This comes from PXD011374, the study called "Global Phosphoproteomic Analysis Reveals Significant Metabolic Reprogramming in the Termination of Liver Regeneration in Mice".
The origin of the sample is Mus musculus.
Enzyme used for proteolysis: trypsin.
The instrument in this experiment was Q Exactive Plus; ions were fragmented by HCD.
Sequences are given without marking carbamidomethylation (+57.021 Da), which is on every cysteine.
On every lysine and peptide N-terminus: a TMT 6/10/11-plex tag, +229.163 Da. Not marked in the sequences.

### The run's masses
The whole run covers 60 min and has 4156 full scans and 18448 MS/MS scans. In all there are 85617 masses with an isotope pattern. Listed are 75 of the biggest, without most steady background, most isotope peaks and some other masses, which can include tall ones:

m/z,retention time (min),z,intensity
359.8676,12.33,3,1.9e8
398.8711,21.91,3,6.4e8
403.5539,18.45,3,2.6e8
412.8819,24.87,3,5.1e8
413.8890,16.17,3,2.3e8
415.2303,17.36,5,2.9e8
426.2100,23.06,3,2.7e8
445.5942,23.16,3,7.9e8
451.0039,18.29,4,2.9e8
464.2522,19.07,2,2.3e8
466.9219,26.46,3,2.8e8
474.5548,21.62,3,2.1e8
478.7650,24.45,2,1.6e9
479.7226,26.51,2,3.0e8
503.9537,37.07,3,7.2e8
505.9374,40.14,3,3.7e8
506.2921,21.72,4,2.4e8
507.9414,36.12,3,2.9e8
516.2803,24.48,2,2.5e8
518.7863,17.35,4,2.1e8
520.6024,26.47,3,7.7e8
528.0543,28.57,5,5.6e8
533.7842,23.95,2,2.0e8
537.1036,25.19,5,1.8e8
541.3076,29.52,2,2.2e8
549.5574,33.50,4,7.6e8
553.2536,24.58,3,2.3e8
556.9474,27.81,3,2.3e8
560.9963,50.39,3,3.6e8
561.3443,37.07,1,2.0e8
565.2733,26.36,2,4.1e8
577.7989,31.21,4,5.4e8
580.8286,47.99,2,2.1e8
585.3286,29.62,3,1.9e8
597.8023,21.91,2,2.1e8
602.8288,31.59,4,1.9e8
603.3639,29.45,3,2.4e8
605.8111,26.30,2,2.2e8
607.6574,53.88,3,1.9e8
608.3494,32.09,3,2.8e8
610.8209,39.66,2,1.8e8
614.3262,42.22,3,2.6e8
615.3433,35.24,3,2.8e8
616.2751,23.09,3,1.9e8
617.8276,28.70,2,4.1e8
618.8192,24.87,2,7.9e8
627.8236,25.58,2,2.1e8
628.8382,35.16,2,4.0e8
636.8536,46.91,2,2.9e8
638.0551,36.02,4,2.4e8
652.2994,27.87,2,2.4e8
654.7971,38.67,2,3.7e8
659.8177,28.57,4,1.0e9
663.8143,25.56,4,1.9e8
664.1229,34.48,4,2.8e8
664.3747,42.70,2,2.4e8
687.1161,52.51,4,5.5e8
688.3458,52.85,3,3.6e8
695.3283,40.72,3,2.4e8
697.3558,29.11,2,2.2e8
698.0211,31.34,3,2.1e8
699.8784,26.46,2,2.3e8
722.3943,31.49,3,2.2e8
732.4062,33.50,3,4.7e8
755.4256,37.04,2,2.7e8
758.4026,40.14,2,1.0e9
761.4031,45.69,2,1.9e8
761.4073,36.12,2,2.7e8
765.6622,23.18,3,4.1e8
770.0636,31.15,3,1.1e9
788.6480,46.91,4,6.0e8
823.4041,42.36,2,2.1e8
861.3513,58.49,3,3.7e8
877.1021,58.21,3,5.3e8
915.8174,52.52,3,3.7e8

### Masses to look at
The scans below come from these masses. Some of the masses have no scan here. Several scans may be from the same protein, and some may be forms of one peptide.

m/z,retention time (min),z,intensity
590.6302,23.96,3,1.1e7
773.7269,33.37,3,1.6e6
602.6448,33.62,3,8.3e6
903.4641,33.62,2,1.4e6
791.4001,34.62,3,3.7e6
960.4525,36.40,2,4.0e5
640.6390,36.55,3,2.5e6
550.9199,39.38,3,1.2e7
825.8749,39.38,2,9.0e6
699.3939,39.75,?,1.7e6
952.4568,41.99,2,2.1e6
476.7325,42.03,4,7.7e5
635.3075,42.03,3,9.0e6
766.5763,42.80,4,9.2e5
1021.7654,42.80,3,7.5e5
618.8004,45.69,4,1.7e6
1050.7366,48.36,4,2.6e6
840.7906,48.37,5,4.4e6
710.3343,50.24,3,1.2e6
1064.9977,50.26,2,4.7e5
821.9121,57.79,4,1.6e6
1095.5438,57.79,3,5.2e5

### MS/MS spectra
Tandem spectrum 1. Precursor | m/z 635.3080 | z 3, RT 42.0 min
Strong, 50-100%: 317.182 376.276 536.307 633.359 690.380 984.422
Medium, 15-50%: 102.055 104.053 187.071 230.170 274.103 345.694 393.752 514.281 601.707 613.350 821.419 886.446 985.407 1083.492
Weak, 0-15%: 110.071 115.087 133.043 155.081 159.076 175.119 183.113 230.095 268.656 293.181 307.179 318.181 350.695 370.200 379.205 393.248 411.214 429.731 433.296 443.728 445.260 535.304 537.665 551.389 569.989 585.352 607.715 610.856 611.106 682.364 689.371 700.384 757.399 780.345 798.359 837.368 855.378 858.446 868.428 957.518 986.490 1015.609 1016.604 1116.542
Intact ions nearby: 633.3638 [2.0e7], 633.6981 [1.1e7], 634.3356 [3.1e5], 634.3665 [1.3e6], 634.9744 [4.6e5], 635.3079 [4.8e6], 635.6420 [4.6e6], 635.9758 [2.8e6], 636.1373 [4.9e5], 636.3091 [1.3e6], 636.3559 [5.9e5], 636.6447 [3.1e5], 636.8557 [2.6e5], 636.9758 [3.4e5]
Best hit: SQS(ph)VSGEVMGPCK
Estimated probability: 98%
From: Protein Shroom1 (Shroom1, Q5SX79)
Fragment matches:
102.055: immonium E
104.053: immonium M
133.043: immonium C(cam)
155.081: internal GP
159.076: internal GE-CO
187.071: internal GE
230.170: whole tag
268.656: y_2++
274.103: internal SGE
317.182: y_3++
345.694: y_4++
376.276: y_1+
411.214: y_5++
445.260: b_2+
514.281: b_3-H3PO4+
536.307: y_2+
613.350: b_4-H3PO4+
633.359: y_3+
690.380: y_4+
700.384: b_5-H3PO4+
757.399: b_6-H3PO4+
780.345: b_5-H2O+
798.359: b_5+
821.419: y_5+
837.368: b_6-H2O+
855.378: b_6+
886.446: b_7-H3PO4+
984.422: b_7+
1083.492: b_8+

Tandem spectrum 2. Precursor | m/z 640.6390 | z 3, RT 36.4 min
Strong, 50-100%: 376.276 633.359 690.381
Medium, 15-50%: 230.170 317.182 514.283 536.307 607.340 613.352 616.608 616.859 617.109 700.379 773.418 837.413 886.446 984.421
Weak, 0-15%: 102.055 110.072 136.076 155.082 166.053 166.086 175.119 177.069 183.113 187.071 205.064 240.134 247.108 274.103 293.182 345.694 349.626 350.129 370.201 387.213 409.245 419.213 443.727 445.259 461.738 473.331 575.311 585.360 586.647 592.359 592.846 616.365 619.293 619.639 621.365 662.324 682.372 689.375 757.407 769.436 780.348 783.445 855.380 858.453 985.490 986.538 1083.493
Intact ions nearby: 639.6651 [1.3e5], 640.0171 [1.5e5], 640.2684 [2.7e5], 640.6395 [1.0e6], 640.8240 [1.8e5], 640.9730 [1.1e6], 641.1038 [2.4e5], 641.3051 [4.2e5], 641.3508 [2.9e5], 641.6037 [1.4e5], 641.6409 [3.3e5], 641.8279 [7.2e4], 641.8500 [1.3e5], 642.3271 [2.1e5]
Against scan 1, this peptide measures about 15.99 Da heavier. Recurring here: that scan's b_7+, b_8+, y_1+, y_2+, y_3+, y_3++, y_4+ and y_4++. Moved by the same mass, divided by the ion's charge: that scan's y_5+ to 837.413, y_5++ to 419.213.
Best hit: SQS(ph)VSGEVM(ox)GPCK
Estimated probability: 95%
From: Protein Shroom1 (Shroom1, Q5SX79)
Fragment matches:
102.055: immonium E
155.082: internal GP
177.069: internal M(ox)G-CO
187.071: internal GE
205.064: internal M(ox)G
230.170: whole tag
274.103: internal SGE
317.182: y_3++
345.694: y_4++
376.276: y_1+
387.213: y_5-CH4SO++
419.213: y_5++
445.259: b_2+
514.283: b_3-H3PO4+
536.307: y_2+
613.352: b_4-H3PO4+
633.359: y_3+
690.381: y_4+
700.379: b_5-H3PO4+
757.407: b_6-H3PO4+
773.418: y_5-CH4SO+
780.348: b_5-H2O+
837.413: y_5+
855.380: b_6+
886.446: b_7-H3PO4+
984.421: b_7+
1083.493: b_8+

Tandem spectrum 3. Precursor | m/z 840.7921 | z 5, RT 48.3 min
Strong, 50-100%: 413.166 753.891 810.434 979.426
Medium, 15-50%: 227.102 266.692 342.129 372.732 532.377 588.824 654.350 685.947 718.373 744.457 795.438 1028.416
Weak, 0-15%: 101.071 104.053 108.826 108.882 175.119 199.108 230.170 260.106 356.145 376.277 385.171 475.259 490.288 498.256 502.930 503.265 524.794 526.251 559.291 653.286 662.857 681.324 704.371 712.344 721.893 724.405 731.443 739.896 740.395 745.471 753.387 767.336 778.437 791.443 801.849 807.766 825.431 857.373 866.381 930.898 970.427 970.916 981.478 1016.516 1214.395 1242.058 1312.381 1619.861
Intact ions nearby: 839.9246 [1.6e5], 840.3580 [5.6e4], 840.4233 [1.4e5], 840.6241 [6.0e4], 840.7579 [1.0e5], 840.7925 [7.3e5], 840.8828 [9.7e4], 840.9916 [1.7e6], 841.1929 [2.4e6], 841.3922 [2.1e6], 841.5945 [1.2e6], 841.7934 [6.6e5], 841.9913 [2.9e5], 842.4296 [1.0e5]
Best hit: M(ox)LPHAPGVQMQAIPEDAIPEES(ph)GDEDEEDPDKR
Estimated probability: 99%
From: Histone deacetylase 1 (Hdac1, O09106)
Fragment matches:
101.071: immonium Q
104.053: immonium M
175.119: y_1+
199.108: internal PE-CO
227.102: internal PE
230.170: whole tag
260.106: internal QM
266.692: y_2++
342.129: internal PED
356.145: internal PEE
372.732: y_4++
413.166: internal PEDA
475.259: b_7++
490.288: b_2+
524.794: b_8++
526.251: internal PEDAI
532.377: y_2+
559.291: y_7++
588.824: b_9++
654.350: b_10++
681.324: y_9++
685.947: y_15+++
718.373: b_11++
724.405: b_4+
731.443: b_5-CH4SO+
744.457: y_4+
753.891: b_12++
795.438: b_5+
810.434: b_13++
866.381: y_13-H3PO4++
930.898: y_14-H3PO4++
979.426: y_15-H3PO4++
1016.516: b_17++
1028.416: y_15++
1242.058: y_20-H3PO4++
1619.861: b_13+

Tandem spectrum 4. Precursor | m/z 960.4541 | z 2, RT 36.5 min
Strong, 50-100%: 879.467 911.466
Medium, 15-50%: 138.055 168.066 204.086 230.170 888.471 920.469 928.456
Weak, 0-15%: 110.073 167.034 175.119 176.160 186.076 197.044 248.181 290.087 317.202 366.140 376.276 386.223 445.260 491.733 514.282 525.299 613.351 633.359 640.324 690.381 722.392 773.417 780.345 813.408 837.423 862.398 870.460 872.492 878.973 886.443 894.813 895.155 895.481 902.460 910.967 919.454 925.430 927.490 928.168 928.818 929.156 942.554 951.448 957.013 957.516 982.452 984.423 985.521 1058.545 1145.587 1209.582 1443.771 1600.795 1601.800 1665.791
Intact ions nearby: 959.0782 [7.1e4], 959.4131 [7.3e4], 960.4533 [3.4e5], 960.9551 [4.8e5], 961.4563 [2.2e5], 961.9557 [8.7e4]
The same neutral mass as scan 2, in a different charge state and at about the same time. The peaks in common include scan 2's b_2+, b_7+, y_1+, y_3+, y_4+ and y_5+.
Best hit: SQS(ph)VSGEVM(ox)GPCK
Estimated probability: 99%
From: Protein Shroom1 (Shroom1, Q5SX79)
Fragment matches:
230.170: whole tag
317.202: b_1+
376.276: y_1+
445.260: b_2+
514.282: b_3-H3PO4+
613.351: b_4-H3PO4+
633.359: y_3+
690.381: y_4+
773.417: y_5-CH4SO+
780.345: b_5-H2O+
837.423: y_5+
872.492: y_6-CH4SO+
886.443: b_7-H3PO4+
911.466: prec-H3PO4++
919.454: y_6-NH3+
928.456: prec-CH4SO++
951.448: prec-H2O++
984.423: b_7+
985.521: b_8-H3PO4+
1058.545: y_8-CH4SO+
1145.587: y_9-CH4SO+
1209.582: y_9+

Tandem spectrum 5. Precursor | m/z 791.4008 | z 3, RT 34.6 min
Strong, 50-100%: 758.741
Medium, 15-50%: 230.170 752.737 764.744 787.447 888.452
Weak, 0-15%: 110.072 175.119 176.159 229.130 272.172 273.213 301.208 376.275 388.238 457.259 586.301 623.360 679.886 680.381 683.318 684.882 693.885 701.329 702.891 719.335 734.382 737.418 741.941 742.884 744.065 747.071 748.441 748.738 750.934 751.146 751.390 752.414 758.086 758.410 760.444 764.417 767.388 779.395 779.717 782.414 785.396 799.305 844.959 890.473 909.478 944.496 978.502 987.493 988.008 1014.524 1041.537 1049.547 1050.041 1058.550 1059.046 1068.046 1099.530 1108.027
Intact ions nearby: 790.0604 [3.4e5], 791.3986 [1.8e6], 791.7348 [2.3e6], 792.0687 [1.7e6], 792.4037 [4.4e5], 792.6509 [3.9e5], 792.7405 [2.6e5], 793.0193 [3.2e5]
Best hit: ASS(ph)EDTLNKPGSASSGVAR
Estimated probability: 95%
From: Cytospin-B (Specc1, Q5SXY1)
Fragment matches:
175.119: y_1+
229.130: y_2-NH3+
230.170: whole tag
273.213: a_1+
301.208: b_1+
388.238: b_2+
457.259: b_3-H3PO4+
586.301: b_4-H3PO4+
623.360: y_11++
680.381: y_12++
693.885: b_9-H3PO4++
701.329: b_5-H3PO4+
734.382: y_8+
758.741: prec-H3PO4+++
785.396: prec-H2O+++
787.447: y_14++
799.305: b_5+
844.959: y_15++
888.452: y_10+
909.478: y_16++
1099.530: b_18++

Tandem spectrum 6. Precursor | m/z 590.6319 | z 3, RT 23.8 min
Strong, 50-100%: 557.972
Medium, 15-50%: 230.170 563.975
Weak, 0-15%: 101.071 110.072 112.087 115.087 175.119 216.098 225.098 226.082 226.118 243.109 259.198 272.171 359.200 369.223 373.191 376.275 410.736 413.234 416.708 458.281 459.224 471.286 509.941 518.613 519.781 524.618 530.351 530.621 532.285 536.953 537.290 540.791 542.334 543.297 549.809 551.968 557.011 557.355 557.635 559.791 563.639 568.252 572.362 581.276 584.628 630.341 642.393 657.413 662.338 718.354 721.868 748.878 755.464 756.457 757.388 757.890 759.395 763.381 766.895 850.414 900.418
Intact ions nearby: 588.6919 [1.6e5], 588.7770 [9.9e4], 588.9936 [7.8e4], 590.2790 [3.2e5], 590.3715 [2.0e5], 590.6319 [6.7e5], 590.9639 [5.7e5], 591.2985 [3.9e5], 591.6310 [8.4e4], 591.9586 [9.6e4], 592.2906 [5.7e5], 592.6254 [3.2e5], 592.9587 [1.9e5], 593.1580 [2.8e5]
Best hit: GGS(ph)TCSRPQPGK
Estimated probability: 80%
Next best: GGSTCS(ph)RPQPGK (confidence 5%)
The fragments leave the site open.
From: Serine protease hepsin (Hpn, O35453)
Fragment matches (top candidate):
101.071: immonium Q
112.087: immonium R-NH3
230.170: whole tag
259.198: a_1+
376.275: y_1+
413.234: b_3-H3PO4+
459.224: b_7-H3PO4++
530.351: y_3+
557.972: prec-H3PO4+++
584.628: prec-H2O+++
630.341: y_9++
755.464: y_5+

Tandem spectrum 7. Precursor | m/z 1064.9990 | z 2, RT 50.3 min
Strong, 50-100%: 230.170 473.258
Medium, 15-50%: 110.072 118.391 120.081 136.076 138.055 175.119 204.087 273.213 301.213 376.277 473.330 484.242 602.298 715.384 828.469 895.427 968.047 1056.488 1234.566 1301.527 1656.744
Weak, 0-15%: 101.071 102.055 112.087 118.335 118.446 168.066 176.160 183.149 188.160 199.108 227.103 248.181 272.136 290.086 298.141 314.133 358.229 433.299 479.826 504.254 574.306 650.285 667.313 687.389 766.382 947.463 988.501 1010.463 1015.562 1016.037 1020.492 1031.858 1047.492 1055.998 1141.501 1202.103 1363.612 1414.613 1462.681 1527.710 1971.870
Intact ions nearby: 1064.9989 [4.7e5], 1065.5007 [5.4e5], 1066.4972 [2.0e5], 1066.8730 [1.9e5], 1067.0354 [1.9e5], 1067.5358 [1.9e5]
Best hit: AGDEIICMDEVYGGTNR
Estimated probability: 99%
From: Cystathionine gamma-lyase (Cth, Q8VCN5)
Fragment matches:
102.055: immonium E
112.087: immonium R-NH3
136.076: immonium Y
175.119: y_1+
230.170: whole tag
272.136: y_2-NH3+
273.213: a_1+
358.229: b_2+
473.258: b_3+
504.254: y_5+
574.306: a_4+
602.298: b_4+
650.285: y_6-NH3+
667.313: y_6+
687.389: a_5+
715.384: b_5+
766.382: y_7+
828.469: b_6+
895.427: y_8+
988.501: b_7+
1010.463: y_9+
1055.998: prec-H2O++
1056.488: prec-NH3++
1141.501: y_10+
1234.566: b_9+
1301.527: y_11+
1363.612: b_10+
1414.613: y_12+
1462.681: b_11+
1527.710: y_13+
1656.744: y_14+

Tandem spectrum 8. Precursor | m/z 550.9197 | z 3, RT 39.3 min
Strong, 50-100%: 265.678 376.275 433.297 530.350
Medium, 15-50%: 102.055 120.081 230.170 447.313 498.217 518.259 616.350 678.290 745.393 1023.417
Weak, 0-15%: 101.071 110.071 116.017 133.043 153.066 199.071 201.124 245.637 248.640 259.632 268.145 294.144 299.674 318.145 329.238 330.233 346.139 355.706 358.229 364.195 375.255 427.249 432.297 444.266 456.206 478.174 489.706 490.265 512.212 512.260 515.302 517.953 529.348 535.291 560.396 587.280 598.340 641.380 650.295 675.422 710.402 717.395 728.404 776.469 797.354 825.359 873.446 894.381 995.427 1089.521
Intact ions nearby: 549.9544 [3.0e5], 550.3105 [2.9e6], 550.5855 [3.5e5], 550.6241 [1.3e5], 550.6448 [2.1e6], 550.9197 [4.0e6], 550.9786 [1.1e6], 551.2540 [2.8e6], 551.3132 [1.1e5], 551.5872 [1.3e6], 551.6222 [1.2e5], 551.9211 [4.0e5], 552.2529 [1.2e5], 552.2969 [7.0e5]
Best hit: QCCFS(ph)EPGK
Estimated probability: 99%
From: Protein Shroom1 (Shroom1, Q5SX79)
Fragment matches:
101.071: immonium Q
102.055: immonium E
120.081: immonium F
133.043: immonium C(cam)
230.170: whole tag
265.678: y_3++
330.233: a_1+
358.229: b_1+
376.275: y_1+
433.297: y_2+
490.265: a_2+
518.259: b_2+
530.350: y_3+
641.380: y_4-H2O+
650.295: a_3+
678.290: b_3+
825.359: b_4+
894.381: b_5-H3PO4+
1023.417: b_6-H3PO4+
Likely co-fragmented peptide: VDATEQTDLAK, charge 3, m/z 550.31; its peaks: b_2+ 444.266, y_2+ 447.313, b_3+ 515.302, y_3+ 560.396, b_4+ 616.350, y_4+ 675.422, b_5+ 745.393, y_5+ 776.469, b_6+ 873.446, b_8+ 1089.521

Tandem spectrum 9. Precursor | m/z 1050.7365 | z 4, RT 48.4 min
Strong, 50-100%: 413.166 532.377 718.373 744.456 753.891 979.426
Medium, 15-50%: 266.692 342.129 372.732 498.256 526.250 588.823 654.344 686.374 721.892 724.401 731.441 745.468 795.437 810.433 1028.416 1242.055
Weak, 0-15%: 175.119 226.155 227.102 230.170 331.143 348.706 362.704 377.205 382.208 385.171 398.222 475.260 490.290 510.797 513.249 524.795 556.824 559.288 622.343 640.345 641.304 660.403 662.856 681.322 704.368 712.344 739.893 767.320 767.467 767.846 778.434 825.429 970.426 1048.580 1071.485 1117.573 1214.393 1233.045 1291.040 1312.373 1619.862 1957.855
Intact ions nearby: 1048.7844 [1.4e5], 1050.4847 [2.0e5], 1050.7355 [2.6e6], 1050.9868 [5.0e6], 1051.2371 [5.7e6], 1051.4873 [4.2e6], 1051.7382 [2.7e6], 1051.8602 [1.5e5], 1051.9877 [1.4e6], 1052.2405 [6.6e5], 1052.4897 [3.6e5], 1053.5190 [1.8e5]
The same neutral mass as scan 3, at another charge and at about the same time. The peaks in common include that scan's y_1+, y_2+, y_2++, y_4+, y_4++, y_7++, y_9++ and y_15++.
Best hit: M(ox)LPHAPGVQMQAIPEDAIPEES(ph)GDEDEEDPDKR
Estimated probability: 99%
From: Histone deacetylase 1 (Hdac1, O09106)
Fragment matches:
175.119: y_1+
227.102: internal PE
230.170: whole tag
266.692: y_2++
331.143: internal MQA
342.129: internal PED
362.704: b_4++
372.732: y_4++
377.205: b_1+
382.208: internal PGVQ
398.222: b_5++
413.166: internal PEDA
475.260: b_7++
490.290: b_2+
513.249: internal PGVQM
524.795: b_8++
526.250: internal PEDAI
532.377: y_2+
559.288: y_7++
588.823: b_9++
641.304: internal PGVQMQ
654.344: b_10++
660.403: b_4-CH4SO+
681.322: y_9++
718.373: b_11++
724.401: b_4+
731.441: b_5-CH4SO+
744.456: y_4+
753.891: b_12++
795.437: b_5+
810.433: b_13++
979.426: y_15-H3PO4++
1028.416: y_15++
1048.580: b_8+
1071.485: y_17-H3PO4++
1117.573: y_7+
1242.055: y_20-H3PO4++
1291.040: y_20++
1619.862: b_13+
1957.855: y_15-H3PO4+

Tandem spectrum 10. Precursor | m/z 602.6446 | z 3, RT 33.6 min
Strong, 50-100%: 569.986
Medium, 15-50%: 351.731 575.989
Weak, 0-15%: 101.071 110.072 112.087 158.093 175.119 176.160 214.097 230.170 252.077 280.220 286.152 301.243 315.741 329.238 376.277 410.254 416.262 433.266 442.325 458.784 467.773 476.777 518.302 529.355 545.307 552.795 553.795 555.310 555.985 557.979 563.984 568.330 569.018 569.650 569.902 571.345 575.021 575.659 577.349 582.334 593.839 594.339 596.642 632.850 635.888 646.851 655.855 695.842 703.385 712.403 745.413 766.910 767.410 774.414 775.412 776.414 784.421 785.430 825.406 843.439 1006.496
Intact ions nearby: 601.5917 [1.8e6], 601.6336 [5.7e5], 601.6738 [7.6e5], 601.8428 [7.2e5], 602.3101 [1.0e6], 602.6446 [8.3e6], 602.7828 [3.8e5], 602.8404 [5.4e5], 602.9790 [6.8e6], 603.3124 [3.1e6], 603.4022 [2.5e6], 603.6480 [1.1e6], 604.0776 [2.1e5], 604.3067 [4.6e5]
Best hit: KDYS(ph)TQELQR
Estimated probability: 98%
From: Protein Shroom1 (Shroom1, Q5SX79)
Fragment matches:
101.071: immonium Q
112.087: immonium R-NH3
158.093: y_1-NH3+
175.119: y_1+
230.170: whole tag
286.152: y_2-NH3+
351.731: b_2++
416.262: y_3+
433.266: b_3++
467.773: b_4-H3PO4++
518.302: b_5-H3PO4++
545.307: y_4+
569.986: prec-H3PO4+++
582.334: b_6-H3PO4++
596.642: prec-H2O+++
646.851: b_7-H3PO4++
695.842: b_7++
703.385: b_8-H3PO4++
767.410: b_9-H3PO4++
774.414: y_6+
843.439: y_7-H3PO4+
1006.496: y_8-H3PO4+

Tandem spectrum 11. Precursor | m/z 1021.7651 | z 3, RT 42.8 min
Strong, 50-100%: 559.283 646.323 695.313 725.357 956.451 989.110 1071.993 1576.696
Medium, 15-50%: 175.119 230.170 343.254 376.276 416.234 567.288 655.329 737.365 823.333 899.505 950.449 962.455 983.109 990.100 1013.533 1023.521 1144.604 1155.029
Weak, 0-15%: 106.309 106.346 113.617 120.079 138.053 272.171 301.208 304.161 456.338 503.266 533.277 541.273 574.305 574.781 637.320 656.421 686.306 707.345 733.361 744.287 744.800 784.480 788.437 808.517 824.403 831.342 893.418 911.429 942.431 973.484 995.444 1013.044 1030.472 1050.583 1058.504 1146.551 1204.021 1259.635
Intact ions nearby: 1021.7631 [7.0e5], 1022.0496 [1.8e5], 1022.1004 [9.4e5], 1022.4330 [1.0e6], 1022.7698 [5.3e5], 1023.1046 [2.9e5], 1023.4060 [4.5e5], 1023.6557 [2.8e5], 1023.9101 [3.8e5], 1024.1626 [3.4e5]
Best hit: ADSAYSSFSTASGDPETRT(ph)PS(ph)PGTER
Estimated probability: 98%
From: Protein Shroom1 (Shroom1, Q5SX79)
Fragment matches:
120.079: immonium F
175.119: y_1+
230.170: whole tag
301.208: b_1+
304.161: y_2+
416.234: b_2+
503.266: b_3+
541.273: y_5-H2O+
559.283: y_5+
574.305: b_4+
695.313: y_12-H3PO4++
725.357: y_7-H3PO4+
737.365: b_5+
823.333: y_7+
824.403: b_6+
893.418: b_7-H2O+
911.429: b_7+
989.110: prec-H3PO4+++
1030.472: b_18++
1058.504: b_8+
1071.993: b_19-H3PO4++
1204.021: b_21-H3PO4++
1576.696: b_14+

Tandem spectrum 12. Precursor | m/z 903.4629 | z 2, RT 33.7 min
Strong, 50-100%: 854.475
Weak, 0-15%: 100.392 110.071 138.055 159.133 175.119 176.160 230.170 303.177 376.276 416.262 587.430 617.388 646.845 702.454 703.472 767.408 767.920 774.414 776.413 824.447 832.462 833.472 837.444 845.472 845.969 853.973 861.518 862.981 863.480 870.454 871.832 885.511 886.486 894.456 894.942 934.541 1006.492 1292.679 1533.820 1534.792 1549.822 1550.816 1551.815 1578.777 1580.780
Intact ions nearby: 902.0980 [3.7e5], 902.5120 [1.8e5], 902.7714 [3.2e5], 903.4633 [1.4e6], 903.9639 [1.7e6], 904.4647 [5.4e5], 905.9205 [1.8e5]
Same neutral mass as scan 10, in a different charge state and at about the same time. Shared peaks include scan 10's y_1+, y_3+ and y_6+.
Best hit: KDYS(ph)TQELQR
Estimated probability: 98%
From: Protein Shroom1 (Shroom1, Q5SX79)
Fragment matches:
175.119: y_1+
230.170: whole tag
303.177: y_2+
416.262: y_3+
587.430: b_1+
646.845: b_7-H3PO4++
702.454: b_2+
774.414: y_6+
854.475: prec-H3PO4++
894.456: prec-H2O++
894.942: prec-NH3++
934.541: b_4-H3PO4+
1006.492: y_8-H3PO4+
1292.679: b_7-H3PO4+
1533.820: b_9-H3PO4+

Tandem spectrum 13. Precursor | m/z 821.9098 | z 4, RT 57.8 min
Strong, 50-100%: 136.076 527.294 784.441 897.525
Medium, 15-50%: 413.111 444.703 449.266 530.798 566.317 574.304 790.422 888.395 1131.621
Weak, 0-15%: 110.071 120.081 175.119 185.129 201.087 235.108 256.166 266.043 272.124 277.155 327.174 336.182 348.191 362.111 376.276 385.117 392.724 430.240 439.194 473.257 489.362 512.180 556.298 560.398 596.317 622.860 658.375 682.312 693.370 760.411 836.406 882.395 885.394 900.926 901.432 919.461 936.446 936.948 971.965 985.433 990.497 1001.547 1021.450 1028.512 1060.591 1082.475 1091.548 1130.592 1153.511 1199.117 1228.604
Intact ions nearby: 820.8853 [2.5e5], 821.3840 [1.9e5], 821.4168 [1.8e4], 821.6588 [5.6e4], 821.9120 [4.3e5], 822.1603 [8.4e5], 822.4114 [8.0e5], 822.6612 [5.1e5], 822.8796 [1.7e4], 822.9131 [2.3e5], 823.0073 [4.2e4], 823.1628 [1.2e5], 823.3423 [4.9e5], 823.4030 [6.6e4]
Best hit: QDTPLLYALAAEAEATAHTAEPPS(ph)PPASR
Estimated probability: 99%
From: Protein Shroom1 (Shroom1, Q5SX79)
Fragment matches:
110.071: immonium H
136.076: immonium Y
175.119: y_1+
185.129: internal AL
201.087: internal AE
235.108: internal YA
256.166: internal ALA
272.124: internal AAE
277.155: internal LY
348.191: internal LYA
362.111: internal PPS(ph)
430.240: y_4+
439.194: internal HTAE
444.703: y_8++
473.257: b_2+
527.294: y_5+
556.298: b_3-H2O+
574.304: b_3+
596.317: y_6-H3PO4+
693.370: y_7-H3PO4+
784.441: b_5+
790.422: y_8-H3PO4+
836.406: y_17-H3PO4++
885.394: y_17++
888.395: y_8+
897.525: b_6+
900.926: y_18-H3PO4++
901.432: y_18-H3PO4++ isotope
919.461: y_9-H3PO4+
936.446: y_19-H3PO4++
936.948: y_19-H3PO4++ isotope
971.965: y_20-H3PO4++
985.433: y_19++
990.497: y_10-H3PO4+
1028.512: y_21-H3PO4++
1060.591: b_7+
1091.548: y_11-H3PO4+
1131.621: b_8+
1199.117: b_21++
1228.604: y_12-H3PO4+

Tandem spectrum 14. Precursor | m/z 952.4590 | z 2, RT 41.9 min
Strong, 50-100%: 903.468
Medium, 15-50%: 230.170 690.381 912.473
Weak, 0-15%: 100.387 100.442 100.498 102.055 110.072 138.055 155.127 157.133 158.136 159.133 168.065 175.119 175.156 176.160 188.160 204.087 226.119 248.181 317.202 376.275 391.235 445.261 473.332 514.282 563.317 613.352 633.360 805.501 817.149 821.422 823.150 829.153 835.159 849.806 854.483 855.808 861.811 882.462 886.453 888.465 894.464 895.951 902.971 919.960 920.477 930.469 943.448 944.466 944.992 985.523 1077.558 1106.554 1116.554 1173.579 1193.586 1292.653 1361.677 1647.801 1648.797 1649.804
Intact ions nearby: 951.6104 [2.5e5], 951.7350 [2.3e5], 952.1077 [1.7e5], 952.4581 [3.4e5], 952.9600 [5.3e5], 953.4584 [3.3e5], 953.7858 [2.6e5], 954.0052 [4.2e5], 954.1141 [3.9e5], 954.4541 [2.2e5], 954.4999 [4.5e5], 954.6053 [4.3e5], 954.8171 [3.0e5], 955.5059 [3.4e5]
Same neutral mass as scan 1, at another charge and at about the same time. The peaks in common include that scan's b_2+, y_1+, y_3+, y_4+ and y_5+.
Best hit: SQS(ph)VSGEVMGPCK
Estimated probability: 99%
From: Protein Shroom1 (Shroom1, Q5SX79)
Fragment matches:
102.055: immonium E
230.170: whole tag
317.202: b_1+
376.275: y_1+
445.261: b_2+
514.282: b_3-H3PO4+
613.352: b_4-H3PO4+
633.360: y_3+
690.381: y_4+
821.422: y_5+
886.453: b_7-H3PO4+
903.468: prec-H3PO4++
943.448: prec-H2O++
985.523: b_8-H3PO4+
1106.554: y_8+
1116.554: b_9-H3PO4+
1173.579: b_10-H3PO4+
1193.586: y_9+
1292.653: y_10+
1361.677: y_11-H3PO4+

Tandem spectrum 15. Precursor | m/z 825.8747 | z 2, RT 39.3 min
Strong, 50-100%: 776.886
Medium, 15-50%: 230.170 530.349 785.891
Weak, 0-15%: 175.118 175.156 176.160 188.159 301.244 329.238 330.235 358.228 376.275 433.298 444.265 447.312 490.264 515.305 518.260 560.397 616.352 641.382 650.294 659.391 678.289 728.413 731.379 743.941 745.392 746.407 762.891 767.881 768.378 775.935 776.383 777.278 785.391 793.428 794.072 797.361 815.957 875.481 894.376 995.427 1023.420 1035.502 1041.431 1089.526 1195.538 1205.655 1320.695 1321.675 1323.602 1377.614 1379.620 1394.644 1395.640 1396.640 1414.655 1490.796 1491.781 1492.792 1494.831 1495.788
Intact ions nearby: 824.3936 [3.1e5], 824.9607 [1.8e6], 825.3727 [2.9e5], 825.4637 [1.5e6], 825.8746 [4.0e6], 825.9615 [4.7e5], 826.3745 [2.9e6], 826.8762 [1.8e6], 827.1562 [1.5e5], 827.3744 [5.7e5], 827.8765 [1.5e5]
Same neutral mass as scan 8, in a different charge state and at about the same time. Recurring here: scan 8's b_1+, b_2+, b_3+, y_1+, y_2+ and y_3+.
Best hit: QCCFS(ph)EPGK
Estimated probability: 99%
From: Protein Shroom1 (Shroom1, Q5SX79)
Fragment matches:
230.170: whole tag
330.235: a_1+
358.228: b_1+
376.275: y_1+
433.298: y_2+
490.264: a_2+
518.260: b_2+
530.349: y_3+
641.382: y_4-H2O+
650.294: a_3+
659.391: y_4+
678.289: b_3+
728.413: y_5-H3PO4+
776.886: prec-H3PO4++
875.481: y_6-H3PO4+
894.376: b_5-H3PO4+
1023.420: b_6-H3PO4+
1035.502: y_7-H3PO4+
1195.538: y_8-H3PO4+
Likely co-fragmented peptide: VDATEQTDLAK, charge 2, m/z 824.96; its peaks: b_2+ 444.265, y_2+ 447.312, b_3+ 515.305, y_3+ 560.397, b_4+ 616.352, b_5+ 745.392, b_8+ 1089.526, y_9+ 1205.655

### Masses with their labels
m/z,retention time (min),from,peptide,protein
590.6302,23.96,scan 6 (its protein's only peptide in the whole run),GGS(ph)TCSRPQPGK (site uncertain),Hpn (rests on one peptide)
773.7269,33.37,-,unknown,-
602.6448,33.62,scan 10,KDYS(ph)TQELQR,Shroom1
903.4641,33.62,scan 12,KDYS(ph)TQELQR,Shroom1
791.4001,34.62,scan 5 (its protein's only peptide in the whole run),ASS(ph)EDTLNKPGSASSGVAR,Specc1 (rests on one peptide)
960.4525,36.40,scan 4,SQS(ph)VSGEVM(ox)GPCK,Shroom1
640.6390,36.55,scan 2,SQS(ph)VSGEVM(ox)GPCK,Shroom1
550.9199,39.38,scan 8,QCCFS(ph)EPGK,Shroom1
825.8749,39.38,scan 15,QCCFS(ph)EPGK,Shroom1
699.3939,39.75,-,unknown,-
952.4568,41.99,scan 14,SQS(ph)VSGEVMGPCK,Shroom1
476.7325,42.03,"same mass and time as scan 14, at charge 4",SQS(ph)VSGEVMGPCK,Shroom1
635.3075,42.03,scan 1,SQS(ph)VSGEVMGPCK,Shroom1
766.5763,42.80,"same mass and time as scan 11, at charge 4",ADSAYSSFSTASGDPETRT(ph)PS(ph)PGTER,Shroom1
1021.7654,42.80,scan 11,ADSAYSSFSTASGDPETRT(ph)PS(ph)PGTER,Shroom1
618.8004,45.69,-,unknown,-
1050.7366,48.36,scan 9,M(ox)LPHAPGVQMQAIPEDAIPEES(ph)GDEDEEDPDKR,Hdac1
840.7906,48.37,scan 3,M(ox)LPHAPGVQMQAIPEDAIPEES(ph)GDEDEEDPDKR,Hdac1
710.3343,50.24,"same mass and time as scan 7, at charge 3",AGDEIICMDEVYGGTNR,Cth
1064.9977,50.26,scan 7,AGDEIICMDEVYGGTNR,Cth
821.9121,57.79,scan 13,QDTPLLYALAAEAEATAHTAEPPS(ph)PPASR,Shroom1
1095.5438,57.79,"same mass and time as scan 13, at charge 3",QDTPLLYALAAEAEATAHTAEPPS(ph)PPASR,Shroom1

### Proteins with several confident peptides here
- Scans 1, 2, 4, 8, 10, 11, 12, 13, 14 and 15: 5 peptides of Protein Shroom1 (Shroom1, Q5SX79). These scans cover residues 29-54, 110-138, 220-228, 245-254 and 291-303 of its 823 residues.